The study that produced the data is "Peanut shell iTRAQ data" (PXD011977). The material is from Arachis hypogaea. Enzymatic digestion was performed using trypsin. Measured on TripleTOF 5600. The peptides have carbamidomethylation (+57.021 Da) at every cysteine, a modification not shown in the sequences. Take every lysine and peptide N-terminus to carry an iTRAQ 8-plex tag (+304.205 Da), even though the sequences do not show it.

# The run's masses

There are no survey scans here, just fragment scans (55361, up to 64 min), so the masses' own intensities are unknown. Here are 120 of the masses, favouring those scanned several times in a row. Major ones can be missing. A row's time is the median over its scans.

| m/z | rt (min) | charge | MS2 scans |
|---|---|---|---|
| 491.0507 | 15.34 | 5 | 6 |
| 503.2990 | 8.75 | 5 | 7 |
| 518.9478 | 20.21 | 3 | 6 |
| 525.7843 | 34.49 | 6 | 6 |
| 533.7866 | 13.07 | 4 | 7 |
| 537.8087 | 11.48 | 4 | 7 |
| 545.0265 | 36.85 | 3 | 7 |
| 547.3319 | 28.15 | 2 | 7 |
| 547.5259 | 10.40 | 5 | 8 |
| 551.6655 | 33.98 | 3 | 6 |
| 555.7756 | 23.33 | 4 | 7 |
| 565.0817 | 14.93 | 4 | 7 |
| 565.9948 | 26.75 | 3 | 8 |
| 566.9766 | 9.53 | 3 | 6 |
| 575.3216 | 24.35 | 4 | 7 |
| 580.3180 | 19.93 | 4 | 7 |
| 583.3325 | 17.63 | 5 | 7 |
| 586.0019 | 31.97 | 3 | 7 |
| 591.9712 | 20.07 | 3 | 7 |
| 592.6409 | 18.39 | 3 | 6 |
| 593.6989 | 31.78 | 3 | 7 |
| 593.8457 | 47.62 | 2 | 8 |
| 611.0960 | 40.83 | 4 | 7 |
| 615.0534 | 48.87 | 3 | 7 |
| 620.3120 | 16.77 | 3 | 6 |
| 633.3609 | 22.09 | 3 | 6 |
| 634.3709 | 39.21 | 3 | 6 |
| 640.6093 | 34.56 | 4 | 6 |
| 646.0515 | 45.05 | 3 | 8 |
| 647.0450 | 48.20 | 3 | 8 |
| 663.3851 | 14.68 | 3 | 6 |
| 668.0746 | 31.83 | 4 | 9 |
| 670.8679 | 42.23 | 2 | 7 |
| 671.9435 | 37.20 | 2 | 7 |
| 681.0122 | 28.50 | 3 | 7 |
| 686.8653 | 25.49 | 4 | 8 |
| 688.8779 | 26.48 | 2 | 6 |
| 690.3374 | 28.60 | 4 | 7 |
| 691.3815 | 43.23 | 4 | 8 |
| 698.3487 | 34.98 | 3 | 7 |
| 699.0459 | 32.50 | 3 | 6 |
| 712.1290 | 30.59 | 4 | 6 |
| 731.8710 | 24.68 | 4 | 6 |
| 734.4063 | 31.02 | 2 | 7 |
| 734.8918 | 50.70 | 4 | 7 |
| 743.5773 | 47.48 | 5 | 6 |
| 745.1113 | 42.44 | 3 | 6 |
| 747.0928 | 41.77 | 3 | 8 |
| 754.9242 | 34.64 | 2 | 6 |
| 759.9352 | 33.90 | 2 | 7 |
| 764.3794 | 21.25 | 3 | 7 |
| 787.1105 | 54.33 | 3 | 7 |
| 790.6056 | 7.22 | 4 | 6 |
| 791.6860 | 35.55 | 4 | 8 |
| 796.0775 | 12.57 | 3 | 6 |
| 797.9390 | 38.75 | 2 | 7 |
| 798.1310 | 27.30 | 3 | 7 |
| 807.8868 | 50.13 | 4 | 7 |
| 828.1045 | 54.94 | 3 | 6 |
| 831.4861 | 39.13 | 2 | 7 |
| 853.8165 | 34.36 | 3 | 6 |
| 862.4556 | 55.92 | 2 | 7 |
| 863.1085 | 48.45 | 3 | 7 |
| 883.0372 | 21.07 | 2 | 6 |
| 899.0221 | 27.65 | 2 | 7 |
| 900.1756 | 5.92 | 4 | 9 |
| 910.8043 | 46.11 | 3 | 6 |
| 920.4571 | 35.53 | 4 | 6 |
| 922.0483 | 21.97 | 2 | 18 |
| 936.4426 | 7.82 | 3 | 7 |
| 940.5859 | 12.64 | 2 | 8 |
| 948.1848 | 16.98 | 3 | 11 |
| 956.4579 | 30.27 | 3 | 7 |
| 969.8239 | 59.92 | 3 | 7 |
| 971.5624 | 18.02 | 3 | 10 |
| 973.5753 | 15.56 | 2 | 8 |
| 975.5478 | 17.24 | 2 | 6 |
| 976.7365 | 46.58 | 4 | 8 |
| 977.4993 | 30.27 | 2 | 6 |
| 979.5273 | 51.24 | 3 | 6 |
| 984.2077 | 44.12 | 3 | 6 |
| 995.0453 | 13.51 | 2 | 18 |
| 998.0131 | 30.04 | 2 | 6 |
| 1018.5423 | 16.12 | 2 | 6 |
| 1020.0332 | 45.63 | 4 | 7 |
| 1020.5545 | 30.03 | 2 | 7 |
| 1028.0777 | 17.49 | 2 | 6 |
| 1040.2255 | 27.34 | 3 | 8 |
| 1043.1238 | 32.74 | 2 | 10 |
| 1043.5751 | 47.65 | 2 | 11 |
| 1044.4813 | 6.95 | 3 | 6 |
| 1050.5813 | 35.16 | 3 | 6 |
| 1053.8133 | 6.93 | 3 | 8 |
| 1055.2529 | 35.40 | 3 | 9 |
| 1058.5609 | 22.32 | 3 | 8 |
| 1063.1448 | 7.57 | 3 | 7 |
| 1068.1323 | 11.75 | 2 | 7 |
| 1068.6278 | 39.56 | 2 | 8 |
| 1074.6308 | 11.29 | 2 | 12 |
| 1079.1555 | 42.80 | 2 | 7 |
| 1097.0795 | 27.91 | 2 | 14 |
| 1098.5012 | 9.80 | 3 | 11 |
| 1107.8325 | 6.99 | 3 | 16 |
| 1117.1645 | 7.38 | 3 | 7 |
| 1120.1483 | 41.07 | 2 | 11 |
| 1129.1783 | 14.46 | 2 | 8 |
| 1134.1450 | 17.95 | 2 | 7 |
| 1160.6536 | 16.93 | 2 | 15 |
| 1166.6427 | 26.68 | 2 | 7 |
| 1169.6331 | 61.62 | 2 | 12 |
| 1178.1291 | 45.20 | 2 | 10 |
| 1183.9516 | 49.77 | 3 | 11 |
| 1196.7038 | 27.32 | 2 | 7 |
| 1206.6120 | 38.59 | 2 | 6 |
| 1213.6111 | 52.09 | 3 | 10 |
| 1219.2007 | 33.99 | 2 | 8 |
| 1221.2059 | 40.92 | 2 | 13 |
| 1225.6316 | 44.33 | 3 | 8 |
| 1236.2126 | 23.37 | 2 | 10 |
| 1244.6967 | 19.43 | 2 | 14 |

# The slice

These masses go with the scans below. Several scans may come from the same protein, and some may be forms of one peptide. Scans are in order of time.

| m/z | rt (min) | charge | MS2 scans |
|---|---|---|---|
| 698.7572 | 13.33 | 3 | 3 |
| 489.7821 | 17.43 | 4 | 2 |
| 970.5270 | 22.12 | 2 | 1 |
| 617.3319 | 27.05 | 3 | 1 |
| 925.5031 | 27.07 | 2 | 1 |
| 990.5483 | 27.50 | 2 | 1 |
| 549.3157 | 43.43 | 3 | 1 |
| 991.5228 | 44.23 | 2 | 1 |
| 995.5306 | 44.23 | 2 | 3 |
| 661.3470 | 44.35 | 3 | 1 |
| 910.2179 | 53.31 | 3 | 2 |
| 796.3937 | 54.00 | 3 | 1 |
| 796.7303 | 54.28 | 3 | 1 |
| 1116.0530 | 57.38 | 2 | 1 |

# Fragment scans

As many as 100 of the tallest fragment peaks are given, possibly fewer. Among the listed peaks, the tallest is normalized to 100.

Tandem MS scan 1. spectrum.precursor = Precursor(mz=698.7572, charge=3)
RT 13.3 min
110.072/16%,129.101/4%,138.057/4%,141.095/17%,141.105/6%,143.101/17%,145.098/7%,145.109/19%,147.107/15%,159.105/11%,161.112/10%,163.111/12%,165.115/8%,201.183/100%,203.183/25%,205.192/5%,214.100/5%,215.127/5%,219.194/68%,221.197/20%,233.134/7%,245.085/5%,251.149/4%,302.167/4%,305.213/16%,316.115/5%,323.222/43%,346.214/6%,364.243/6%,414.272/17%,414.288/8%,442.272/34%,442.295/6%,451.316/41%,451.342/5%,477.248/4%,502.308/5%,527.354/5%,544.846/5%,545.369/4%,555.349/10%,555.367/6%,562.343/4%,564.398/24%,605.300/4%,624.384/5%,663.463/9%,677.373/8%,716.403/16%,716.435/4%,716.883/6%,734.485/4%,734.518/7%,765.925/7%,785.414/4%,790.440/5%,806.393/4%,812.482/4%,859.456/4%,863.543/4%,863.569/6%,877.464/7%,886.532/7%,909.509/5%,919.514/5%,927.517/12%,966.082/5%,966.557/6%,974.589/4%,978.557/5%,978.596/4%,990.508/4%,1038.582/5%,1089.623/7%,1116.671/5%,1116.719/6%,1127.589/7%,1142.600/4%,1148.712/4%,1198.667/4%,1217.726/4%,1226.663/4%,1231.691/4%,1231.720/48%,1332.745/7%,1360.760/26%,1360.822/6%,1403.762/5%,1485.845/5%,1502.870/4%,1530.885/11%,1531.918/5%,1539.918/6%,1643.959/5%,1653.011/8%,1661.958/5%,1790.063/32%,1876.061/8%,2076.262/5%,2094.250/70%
Marked peaks: none made
First choice: unassigned

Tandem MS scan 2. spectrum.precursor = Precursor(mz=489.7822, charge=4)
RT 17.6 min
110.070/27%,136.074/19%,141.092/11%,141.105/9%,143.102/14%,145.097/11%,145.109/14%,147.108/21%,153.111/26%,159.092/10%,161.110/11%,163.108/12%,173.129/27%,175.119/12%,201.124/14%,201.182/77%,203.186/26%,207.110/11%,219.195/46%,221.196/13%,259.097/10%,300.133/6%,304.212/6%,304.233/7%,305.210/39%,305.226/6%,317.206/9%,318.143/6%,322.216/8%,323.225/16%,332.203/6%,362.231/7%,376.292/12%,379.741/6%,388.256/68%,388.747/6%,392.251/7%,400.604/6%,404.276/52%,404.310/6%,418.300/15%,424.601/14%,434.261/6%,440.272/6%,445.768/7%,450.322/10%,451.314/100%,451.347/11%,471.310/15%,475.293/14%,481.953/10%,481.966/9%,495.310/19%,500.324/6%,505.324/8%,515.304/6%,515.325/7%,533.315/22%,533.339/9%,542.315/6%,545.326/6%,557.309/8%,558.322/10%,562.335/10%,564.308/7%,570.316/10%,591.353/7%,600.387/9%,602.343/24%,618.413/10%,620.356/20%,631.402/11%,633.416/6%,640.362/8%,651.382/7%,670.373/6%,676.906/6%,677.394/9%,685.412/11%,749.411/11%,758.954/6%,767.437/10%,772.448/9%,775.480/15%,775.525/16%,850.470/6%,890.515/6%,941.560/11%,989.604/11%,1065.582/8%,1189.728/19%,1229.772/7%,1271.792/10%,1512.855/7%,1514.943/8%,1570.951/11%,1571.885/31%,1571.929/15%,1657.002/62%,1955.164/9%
Marked peaks: 175.119 (y1), 304.212 (y2++), 305.210 (whole tag), 376.292 (a1), 379.741 (y4-NH3++), 388.256 (y4++), 404.276 (b1), 445.768 (y5++), 495.310 (y6++), 505.324 (a2), 515.304 (b2-H2O), 533.315 (b2), 602.343 (b3-H2O), 620.356 (b3), 749.411 (b4-H2O), 767.437 (b4), 850.470 (b5-H2O), 989.604 (y6), 1189.728 (y8)
First choice: VESFTVVDPAKR
Probability: 99%
Source protein: Dolichyl-diphosphooligosaccharide--protein glycosyltransferase subunit 1 (Ahy_A09g041478, A0A445BCW2)

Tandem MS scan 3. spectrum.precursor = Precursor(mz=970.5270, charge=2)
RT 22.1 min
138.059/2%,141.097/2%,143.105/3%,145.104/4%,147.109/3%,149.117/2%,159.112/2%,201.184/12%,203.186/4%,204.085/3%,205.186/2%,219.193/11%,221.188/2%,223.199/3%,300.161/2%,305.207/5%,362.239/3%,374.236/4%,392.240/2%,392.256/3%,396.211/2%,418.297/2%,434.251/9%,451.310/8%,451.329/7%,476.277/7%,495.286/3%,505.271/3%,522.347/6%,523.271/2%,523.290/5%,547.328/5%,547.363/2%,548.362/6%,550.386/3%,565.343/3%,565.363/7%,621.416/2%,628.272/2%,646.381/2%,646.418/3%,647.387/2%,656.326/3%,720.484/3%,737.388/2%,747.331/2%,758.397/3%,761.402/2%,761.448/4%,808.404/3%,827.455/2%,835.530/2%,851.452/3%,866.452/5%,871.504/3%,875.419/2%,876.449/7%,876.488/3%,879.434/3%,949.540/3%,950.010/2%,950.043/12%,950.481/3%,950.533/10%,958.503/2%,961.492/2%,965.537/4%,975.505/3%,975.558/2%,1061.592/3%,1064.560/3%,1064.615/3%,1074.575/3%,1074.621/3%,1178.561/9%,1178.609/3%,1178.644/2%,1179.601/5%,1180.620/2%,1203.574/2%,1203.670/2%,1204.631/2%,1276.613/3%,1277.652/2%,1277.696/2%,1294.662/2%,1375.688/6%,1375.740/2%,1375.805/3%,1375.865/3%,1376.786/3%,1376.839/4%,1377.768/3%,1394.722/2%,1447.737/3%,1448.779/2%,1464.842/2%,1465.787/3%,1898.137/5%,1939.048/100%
Marked peaks: 434.251 (b1), 451.310 (y1), 565.363 (y3), 646.418 (b3), 761.448 (b4), 866.452 (y6), 876.449 (b5), 965.537 (y7), 1179.601 (y9), 1276.613 (y10-H2O), 1294.662 (y10), 1375.688 (b10)
First choice: ELVDDVVEGN[Deamidated]GGK
Probability: 60%
Source protein: Uncharacterized protein (Ahy_A04g017068, A0A445D9V5), if the peptide is right

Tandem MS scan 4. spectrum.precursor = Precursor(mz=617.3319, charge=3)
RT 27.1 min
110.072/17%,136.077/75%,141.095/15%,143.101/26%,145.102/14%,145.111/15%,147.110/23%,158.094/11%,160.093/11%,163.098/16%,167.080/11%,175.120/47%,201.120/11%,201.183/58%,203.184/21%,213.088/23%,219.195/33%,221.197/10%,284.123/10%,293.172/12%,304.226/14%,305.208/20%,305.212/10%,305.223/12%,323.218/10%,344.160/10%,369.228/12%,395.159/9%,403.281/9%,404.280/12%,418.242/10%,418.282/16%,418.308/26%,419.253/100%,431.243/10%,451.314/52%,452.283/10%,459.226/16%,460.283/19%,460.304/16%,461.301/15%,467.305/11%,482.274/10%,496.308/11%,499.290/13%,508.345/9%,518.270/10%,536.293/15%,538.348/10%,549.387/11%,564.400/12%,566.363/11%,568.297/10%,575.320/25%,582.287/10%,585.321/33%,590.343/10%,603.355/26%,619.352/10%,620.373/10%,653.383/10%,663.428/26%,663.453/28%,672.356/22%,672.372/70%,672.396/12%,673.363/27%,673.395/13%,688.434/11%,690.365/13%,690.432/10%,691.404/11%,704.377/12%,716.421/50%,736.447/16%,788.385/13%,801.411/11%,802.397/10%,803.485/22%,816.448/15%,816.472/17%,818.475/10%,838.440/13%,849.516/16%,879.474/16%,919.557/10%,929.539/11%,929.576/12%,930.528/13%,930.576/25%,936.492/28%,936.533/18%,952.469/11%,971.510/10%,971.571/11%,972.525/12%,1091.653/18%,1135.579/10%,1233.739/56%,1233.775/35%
Marked peaks: 136.077 (imm(Y)), 158.094 (y1-NH3), 175.120 (y1), 284.123 (int(PDA)), 305.212 (whole tag), 419.253 (b1), 460.283 (y4), 499.290 (b2-NH3), 575.320 (y5), 585.321 (b3-H2O), 672.372 (y6), 716.421 (b4), 801.411 (y7), 879.474 (b5), 936.492 (b6), 971.510 (y9)
First choice: NPSLYGLEPDALTR
Probability: 99%
Source protein: RNA helicase (Ahy_A02g005841, A0A445E8L3)

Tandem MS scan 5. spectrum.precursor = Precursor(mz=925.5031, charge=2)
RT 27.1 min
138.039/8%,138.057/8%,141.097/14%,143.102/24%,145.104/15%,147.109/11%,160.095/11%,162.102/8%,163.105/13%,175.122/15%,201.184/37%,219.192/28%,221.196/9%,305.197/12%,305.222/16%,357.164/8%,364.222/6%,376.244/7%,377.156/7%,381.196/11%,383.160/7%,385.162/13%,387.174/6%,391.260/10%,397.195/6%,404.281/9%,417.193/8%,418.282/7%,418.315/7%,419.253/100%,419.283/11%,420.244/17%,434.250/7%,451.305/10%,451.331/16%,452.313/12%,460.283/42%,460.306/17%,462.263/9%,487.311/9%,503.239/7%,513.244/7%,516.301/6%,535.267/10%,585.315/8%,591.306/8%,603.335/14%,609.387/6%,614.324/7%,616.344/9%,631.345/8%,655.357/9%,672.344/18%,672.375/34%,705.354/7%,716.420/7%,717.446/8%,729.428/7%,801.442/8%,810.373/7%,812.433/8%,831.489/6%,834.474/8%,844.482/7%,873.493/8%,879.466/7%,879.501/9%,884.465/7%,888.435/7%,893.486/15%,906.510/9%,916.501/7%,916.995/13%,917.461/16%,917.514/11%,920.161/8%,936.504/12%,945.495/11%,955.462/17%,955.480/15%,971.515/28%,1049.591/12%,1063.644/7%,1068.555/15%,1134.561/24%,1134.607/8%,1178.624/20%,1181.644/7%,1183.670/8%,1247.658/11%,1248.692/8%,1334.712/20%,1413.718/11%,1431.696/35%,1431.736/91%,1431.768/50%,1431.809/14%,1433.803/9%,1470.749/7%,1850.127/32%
Same neutral mass as scan 4, at another charge and at about the same time. Shared peaks include scan 4's b1, b4, b6, y1, y4, y6 and y9.
Marked peaks: 175.122 (y1), 391.260 (a1), 419.253 (b1), 460.283 (y4), 516.301 (b2), 603.335 (b3), 631.345 (int(PSLYGL)), 672.375 (y6), 716.420 (b4), 879.501 (b5), 916.501 (prec-H2O++), 916.995 (prec-NH3++), 936.504 (b6), 971.515 (y9), 1049.591 (b7), 1134.561 (y10), 1178.624 (b8), 1247.658 (y11), 1334.712 (y12), 1413.718 (y13-H2O), 1431.736 (y13)
First choice: NPSLYGLEPDALTR
Probability: 99%
Source protein: RNA helicase (Ahy_A02g005841, A0A445E8L3)

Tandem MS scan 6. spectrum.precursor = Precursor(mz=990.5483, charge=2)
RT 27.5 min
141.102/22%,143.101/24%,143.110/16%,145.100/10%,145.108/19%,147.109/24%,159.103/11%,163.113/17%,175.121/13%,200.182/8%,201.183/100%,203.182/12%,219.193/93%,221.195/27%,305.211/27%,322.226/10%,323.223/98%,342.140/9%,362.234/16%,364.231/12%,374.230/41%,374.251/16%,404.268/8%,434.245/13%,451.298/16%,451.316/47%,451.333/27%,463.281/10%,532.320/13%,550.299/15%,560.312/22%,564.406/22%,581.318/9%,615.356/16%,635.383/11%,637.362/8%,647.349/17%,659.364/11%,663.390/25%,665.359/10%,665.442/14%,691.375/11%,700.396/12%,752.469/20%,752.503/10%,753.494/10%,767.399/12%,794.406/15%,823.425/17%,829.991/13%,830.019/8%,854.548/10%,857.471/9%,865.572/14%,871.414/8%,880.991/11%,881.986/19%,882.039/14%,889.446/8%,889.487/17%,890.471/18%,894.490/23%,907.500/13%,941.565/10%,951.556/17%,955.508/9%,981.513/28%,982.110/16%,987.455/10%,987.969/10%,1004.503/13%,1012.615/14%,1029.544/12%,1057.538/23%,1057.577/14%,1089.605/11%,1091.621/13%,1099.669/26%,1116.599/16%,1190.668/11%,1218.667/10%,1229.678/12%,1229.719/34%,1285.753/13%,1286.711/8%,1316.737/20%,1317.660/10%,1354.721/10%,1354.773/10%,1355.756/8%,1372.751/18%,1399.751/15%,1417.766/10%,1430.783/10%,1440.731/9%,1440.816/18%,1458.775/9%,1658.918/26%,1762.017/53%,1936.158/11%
Marked peaks: 175.121 (y1), 305.211 (whole tag), 362.234 (b1), 463.281 (b2), 550.299 (y10-H2O++), 659.364 (y12++), 663.390 (b4), 889.487 (y8), 987.455 (y9-NH3), 1004.503 (y9), 1091.621 (b8), 1430.783 (y13)
First choice: GTSIVTIDSGETNLLR
Probability: 70%
Source protein: Laccase (Ahy_B10g102376, A0A444X1T9), if the peptide is right

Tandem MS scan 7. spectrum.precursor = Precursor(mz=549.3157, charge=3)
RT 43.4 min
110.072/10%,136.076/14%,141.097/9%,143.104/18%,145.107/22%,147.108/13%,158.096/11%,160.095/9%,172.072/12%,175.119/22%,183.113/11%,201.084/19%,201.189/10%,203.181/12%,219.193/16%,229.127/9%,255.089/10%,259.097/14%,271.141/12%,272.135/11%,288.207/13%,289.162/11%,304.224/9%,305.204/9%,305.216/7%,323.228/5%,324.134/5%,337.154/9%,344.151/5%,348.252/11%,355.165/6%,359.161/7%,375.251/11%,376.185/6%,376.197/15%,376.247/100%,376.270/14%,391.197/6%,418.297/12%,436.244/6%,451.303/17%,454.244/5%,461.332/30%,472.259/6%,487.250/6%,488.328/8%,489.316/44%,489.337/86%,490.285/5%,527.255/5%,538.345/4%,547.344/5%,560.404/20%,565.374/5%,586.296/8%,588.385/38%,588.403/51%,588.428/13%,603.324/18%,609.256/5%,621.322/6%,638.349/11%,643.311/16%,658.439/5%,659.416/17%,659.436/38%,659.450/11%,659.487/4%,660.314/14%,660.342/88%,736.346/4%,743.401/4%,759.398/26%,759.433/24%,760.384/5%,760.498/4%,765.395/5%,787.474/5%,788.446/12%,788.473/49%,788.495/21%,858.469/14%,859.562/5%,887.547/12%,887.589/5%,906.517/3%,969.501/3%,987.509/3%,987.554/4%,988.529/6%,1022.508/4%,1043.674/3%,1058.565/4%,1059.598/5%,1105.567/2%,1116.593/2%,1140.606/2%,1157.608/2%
Marked peaks: 172.072 (int(GN)), 175.119 (y1), 271.141 (int(VGN)), 272.135 (y2-NH3), 289.162 (y2), 348.252 (a1), 359.161 (y3-NH3), 376.197 (y3), 376.247 (b1), 461.332 (a2), 472.259 (y4-NH3), 489.337 (b2), 560.404 (a3), 586.296 (y5-NH3), 588.403 (b3), 603.324 (y5), 643.311 (y6-NH3), 659.436 (b4), 660.342 (y6), 759.398 (y7), 788.473 (b5), 858.469 (y8), 887.547 (b6), 969.501 (y9-H2O), 987.509 (y9), 1058.565 (y10), 1140.606 (y11-NH3), 1157.608 (y11)
First choice: ALVAEVVGNLSNR
Probability: 99%
Source protein: RNA helicase (Ahy_A02g005841, A0A445E8L3)

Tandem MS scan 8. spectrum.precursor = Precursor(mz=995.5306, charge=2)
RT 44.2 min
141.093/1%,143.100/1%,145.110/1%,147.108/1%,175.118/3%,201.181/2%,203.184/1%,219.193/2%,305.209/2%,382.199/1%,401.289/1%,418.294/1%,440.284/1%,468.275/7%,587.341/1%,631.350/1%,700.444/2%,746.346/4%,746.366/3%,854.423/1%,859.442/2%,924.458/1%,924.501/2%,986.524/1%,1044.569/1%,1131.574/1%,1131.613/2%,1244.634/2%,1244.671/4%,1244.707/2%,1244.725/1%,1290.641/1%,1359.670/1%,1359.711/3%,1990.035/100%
Marked peaks: 175.118 (y1), 401.289 (y3), 440.284 (a1), 468.275 (b1), 587.341 (y5), 631.350 (b2), 700.444 (y6), 746.366 (b3), 859.442 (b4), 986.524 (prec-H2O++), 1044.569 (y9), 1131.613 (y10), 1244.671 (y11), 1359.711 (y12), 1990.035 (prec)
First choice: YYDLSSQEIGELIR
Probability: 99%
Source protein: RNA helicase (Ahy_A02g005841, A0A445E8L3)

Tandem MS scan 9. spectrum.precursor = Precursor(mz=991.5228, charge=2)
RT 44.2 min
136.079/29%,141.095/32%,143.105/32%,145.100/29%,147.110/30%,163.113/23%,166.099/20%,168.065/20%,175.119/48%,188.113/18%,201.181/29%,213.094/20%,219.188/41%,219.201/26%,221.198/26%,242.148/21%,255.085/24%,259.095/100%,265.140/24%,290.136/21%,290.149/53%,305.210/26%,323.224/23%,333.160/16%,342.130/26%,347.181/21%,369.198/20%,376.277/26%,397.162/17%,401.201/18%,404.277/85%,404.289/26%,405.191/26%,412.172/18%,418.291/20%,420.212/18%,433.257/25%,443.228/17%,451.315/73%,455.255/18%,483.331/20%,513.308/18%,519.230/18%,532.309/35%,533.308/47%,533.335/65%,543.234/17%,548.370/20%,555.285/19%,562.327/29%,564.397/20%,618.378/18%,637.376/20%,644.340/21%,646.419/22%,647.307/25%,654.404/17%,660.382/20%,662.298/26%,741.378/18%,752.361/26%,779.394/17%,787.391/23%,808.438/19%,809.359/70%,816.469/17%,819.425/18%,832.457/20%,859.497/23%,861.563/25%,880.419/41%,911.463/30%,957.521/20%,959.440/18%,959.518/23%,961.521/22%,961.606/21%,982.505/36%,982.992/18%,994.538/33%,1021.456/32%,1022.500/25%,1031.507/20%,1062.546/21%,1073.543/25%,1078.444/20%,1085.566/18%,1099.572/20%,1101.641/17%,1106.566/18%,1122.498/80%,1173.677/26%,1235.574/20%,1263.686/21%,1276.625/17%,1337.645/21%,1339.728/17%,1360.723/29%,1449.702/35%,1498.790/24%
Marked peaks: 175.119 (y1), 290.149 (y2), 404.277 (b1), 533.335 (b2), 646.419 (b3), 662.298 (y5), 809.359 (y6), 961.606 (b6), 982.505 (prec-H2O++), 982.992 (prec-NH3++), 1021.456 (y8), 1122.498 (y9), 1173.677 (b8), 1235.574 (y10), 1449.702 (y12)
First choice: VELTITPDFAWDDR
Probability: 99%
Source protein: RNA helicase (Ahy_A02g005841, A0A445E8L3)

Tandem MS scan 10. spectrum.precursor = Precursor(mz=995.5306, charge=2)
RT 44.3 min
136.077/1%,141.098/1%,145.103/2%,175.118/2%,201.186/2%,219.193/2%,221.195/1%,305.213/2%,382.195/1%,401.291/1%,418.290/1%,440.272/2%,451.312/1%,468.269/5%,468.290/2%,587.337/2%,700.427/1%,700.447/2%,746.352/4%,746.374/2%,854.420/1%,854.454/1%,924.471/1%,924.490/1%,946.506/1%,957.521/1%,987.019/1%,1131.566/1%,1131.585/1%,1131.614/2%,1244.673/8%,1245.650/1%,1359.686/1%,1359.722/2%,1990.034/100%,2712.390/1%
Same precursor as scan 8 and at about the same time. Shared peaks include scan 8's b1, b3, y1, y3, y6, y10, y11 and y12.
Marked peaks: 136.077 (imm(Y)), 175.118 (y1), 305.213 (whole tag), 401.291 (y3), 468.269 (b1), 700.427 (y6), 746.374 (b3), 957.521 (y8), 987.019 (prec-NH3++), 1131.614 (y10), 1244.673 (y11), 1359.722 (y12), 1990.034 (prec)
First choice: YYDLSSQEIGELIR
Probability: 99%
Source protein: RNA helicase (Ahy_A02g005841, A0A445E8L3)

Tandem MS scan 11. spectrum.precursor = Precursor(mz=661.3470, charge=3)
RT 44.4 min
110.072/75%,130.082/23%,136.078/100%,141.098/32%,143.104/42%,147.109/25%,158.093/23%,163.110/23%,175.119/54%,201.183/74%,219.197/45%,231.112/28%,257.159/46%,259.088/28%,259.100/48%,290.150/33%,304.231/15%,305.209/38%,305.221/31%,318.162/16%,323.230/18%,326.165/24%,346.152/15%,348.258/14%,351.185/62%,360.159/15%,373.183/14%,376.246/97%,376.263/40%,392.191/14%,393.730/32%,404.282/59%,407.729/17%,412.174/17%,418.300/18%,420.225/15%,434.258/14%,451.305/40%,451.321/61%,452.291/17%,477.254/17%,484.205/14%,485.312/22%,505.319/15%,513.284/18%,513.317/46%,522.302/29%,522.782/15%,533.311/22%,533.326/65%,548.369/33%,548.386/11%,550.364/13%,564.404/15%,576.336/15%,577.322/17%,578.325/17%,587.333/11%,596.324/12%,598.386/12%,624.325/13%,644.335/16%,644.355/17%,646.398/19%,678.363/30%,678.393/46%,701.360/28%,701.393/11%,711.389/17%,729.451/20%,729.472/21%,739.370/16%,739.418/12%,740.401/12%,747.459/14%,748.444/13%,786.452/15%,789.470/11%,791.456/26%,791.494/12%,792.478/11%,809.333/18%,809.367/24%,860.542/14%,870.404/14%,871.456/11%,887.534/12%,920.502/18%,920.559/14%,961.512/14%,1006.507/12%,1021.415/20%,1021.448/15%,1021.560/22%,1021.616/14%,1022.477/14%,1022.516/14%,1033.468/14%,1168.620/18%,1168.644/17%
Same neutral mass as scan 9, at another charge and at about the same time. Shared peaks include that scan's b1, b2, y1, y2, y6 and y8.
Marked peaks: 158.093 (y1-NH3), 175.119 (y1), 290.150 (y2), 404.282 (b1), 533.326 (b2), 646.398 (b3), 729.451 (b4-H2O), 747.459 (b4), 809.367 (y6), 860.542 (b5), 1021.448 (y8)
First choice: VELTITPDFAWDDR
Probability: 90%
Source protein: RNA helicase (Ahy_A02g005841, A0A445E8L3)
Looks chimeric with: AHMGIFTELGVLYAR, charge 3, m/z 661.36; its peaks: 522.302 (y4), 644.355 (b3), 678.393 (y6), 1168.644 (y10)

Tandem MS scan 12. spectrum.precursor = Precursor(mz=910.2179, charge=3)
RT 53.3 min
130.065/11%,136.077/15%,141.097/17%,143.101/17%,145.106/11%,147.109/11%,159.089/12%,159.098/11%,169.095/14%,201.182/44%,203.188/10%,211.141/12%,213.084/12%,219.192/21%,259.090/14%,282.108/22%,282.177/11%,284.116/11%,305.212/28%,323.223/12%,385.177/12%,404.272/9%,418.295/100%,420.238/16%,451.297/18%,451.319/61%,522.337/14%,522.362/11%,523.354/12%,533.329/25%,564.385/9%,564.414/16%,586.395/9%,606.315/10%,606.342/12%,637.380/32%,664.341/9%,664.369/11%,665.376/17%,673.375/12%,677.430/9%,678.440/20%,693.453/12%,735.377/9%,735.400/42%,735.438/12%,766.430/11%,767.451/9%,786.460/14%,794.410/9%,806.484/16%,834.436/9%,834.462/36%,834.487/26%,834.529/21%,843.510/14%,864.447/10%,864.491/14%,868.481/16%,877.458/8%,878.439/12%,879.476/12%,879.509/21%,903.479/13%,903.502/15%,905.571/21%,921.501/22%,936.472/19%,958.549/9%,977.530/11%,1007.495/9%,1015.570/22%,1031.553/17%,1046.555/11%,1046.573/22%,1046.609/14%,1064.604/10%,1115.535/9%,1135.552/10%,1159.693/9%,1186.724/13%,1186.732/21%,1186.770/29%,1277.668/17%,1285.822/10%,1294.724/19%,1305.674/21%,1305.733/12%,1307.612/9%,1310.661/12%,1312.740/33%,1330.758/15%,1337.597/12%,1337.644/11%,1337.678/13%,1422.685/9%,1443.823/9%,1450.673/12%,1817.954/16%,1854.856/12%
Marked peaks: 305.212 (whole tag), 418.295 (b1), 451.319 (y1), 586.395 (b3), 678.440 (y3), 834.529 (y5), 843.510 (b6), 905.571 (y6), 958.549 (b7), 1015.570 (b8), 1186.732 (y9), 1285.822 (y10), 1312.740 (b11-H2O), 1330.758 (b11), 1443.823 (b12)
First choice: IPAGSLDGLTTIVPALAGVNIK
Probability: 99%
Source protein: Uncharacterized protein (Ahy_A04g017068, A0A445D9V5)

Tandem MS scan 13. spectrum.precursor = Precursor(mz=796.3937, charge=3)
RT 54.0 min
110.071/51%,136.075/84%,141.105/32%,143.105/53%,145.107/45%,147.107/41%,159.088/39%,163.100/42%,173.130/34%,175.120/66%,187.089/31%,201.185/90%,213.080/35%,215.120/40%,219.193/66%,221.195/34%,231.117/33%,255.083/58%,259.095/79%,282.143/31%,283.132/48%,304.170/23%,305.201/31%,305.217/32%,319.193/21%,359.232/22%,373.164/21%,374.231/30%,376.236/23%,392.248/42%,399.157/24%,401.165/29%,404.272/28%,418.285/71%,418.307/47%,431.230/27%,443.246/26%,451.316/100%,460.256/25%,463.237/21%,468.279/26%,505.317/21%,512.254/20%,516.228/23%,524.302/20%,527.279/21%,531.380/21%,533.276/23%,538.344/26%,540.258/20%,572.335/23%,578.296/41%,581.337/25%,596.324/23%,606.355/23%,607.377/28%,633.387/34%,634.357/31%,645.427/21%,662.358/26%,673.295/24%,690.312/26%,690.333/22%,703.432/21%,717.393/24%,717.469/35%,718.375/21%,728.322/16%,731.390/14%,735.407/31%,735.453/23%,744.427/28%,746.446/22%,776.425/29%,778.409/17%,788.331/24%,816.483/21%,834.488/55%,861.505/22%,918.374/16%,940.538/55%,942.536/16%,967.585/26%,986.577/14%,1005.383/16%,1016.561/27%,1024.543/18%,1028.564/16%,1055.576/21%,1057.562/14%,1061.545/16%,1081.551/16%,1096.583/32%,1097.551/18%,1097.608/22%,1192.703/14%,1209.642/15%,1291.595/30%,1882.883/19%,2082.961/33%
Marked peaks: 175.120 (y1), 392.248 (b1), 460.256 (y3), 673.295 (y5-NH3), 690.312 (y5), 735.407 (b4), 788.331 (y6-NH3), 816.483 (b5-H2O), 834.488 (b5), 918.374 (y7-H2O), 1096.583 (b7), 1291.595 (y10), 1882.883 (y15)
First choice: SIETVFDLLEMDDDERR
Probability: 75%
Source protein: RNA helicase (Ahy_A02g005841, A0A445E8L3), if the peptide is right

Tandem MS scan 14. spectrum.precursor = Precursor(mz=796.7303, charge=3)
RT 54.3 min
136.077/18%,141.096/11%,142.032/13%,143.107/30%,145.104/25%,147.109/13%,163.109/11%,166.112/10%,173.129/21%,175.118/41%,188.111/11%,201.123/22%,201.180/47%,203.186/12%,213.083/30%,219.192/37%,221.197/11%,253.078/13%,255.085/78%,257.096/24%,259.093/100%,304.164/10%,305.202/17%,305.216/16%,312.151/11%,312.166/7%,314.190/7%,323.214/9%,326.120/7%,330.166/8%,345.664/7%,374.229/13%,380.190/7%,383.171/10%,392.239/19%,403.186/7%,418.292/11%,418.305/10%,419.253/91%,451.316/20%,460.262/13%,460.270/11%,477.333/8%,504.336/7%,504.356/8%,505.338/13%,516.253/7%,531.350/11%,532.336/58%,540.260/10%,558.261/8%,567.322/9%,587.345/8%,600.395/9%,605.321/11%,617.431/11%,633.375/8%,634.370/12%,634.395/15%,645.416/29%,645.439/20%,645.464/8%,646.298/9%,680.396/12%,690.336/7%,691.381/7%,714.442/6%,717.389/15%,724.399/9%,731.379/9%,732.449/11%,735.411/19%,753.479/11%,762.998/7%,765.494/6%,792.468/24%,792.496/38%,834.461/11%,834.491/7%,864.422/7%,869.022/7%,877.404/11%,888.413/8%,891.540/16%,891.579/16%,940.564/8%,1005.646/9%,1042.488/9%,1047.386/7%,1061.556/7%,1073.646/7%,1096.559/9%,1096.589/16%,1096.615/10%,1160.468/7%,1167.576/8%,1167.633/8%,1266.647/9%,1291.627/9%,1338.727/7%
Marked peaks: 166.112 (y2++), 175.118 (y1), 314.190 (y2-NH3), 345.664 (y5++), 392.239 (b1), 460.262 (y3), 477.333 (a2), 505.338 (b2), 558.261 (y4-NH3), 634.370 (b3), 646.298 (y10++), 735.411 (b4), 834.491 (b5), 877.404 (y14++), 1096.589 (b7)
First choice: SIETVFDLLEMDDDERR isolated at M+1
Probability: 90%
Source protein: RNA helicase (Ahy_A02g005841, A0A445E8L3)

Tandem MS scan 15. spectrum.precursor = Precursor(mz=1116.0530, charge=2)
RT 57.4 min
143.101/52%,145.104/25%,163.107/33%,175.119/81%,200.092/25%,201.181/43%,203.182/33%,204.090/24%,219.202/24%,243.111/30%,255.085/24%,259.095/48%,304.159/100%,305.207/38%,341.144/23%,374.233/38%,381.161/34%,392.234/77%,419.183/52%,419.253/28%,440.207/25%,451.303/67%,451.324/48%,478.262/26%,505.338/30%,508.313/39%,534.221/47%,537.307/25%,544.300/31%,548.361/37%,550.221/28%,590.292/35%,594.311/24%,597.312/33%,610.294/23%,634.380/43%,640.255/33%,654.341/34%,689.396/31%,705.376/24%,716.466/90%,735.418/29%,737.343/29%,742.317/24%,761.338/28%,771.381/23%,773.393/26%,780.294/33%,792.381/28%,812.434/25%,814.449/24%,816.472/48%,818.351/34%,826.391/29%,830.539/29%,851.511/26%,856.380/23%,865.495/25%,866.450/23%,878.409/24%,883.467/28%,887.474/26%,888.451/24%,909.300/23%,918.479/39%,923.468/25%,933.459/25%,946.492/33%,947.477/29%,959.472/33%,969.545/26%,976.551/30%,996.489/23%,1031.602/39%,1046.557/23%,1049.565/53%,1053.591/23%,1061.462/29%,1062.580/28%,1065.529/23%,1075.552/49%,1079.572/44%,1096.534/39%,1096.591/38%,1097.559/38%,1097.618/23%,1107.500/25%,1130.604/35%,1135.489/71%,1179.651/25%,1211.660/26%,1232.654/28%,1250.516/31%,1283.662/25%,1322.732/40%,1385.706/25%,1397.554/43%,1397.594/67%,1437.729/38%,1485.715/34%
Marked peaks: 175.119 (y1), 304.159 (y2), 419.183 (y3), 505.338 (b2), 534.221 (y4), 634.380 (b3), 735.418 (b4), 780.294 (y6), 816.472 (b5-H2O), 1096.591 (b7), 1135.489 (y9), 1250.516 (y10), 1322.732 (b9), 1397.594 (y11)
First choice: SIETVFDLLEMDDDER
Probability: 99%
Source protein: RNA helicase (Ahy_A02g005841, A0A445E8L3)

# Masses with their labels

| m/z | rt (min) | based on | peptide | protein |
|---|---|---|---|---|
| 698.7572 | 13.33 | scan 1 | no label | - |
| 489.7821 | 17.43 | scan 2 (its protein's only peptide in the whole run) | VESFTVVDPAKR | Dolichyl-diphosphooligosaccharide--protein glycosyltransferase subunit 1 (A0A445BCW2) (rests on one peptide) |
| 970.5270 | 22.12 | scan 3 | ELVDDVVEGN[Deamidated]GGK (uncertain) | Uncharacterized protein (A0A445D9V5), if the peptide is right |
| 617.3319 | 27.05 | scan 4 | NPSLYGLEPDALTR | RNA helicase (A0A445E8L3) |
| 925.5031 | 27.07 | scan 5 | NPSLYGLEPDALTR | RNA helicase (A0A445E8L3) |
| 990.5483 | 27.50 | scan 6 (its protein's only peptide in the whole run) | GTSIVTIDSGETNLLR (uncertain) | Laccase (A0A444X1T9), if the peptide is right (rests on one peptide) |
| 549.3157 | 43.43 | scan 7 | ALVAEVVGNLSNR | RNA helicase (A0A445E8L3) |
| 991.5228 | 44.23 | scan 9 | VELTITPDFAWDDR | RNA helicase (A0A445E8L3) |
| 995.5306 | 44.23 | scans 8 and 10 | YYDLSSQEIGELIR | RNA helicase (A0A445E8L3) |
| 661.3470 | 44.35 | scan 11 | VELTITPDFAWDDR | RNA helicase (A0A445E8L3) |
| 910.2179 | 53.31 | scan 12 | IPAGSLDGLTTIVPALAGVNIK | Uncharacterized protein (A0A445D9V5) |
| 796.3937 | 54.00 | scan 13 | SIETVFDLLEMDDDERR (uncertain) | RNA helicase (A0A445E8L3), if the peptide is right |
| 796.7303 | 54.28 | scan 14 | SIETVFDLLEMDDDERR isolated at M+1 | RNA helicase (A0A445E8L3) |
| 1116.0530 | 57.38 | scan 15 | SIETVFDLLEMDDDER | RNA helicase (A0A445E8L3) |

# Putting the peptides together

- Scans 4, 5, 7, 8, 9, 10, 11, 14 and 15: 6 peptides of RNA helicase (Ahy_A02g005841, A0A445E8L3). These scans cover residues 580-592, 966-979, 1260-1273, 1307-1320 and 2090-2106 of its 2252 residues. Scan 13 may belong here too.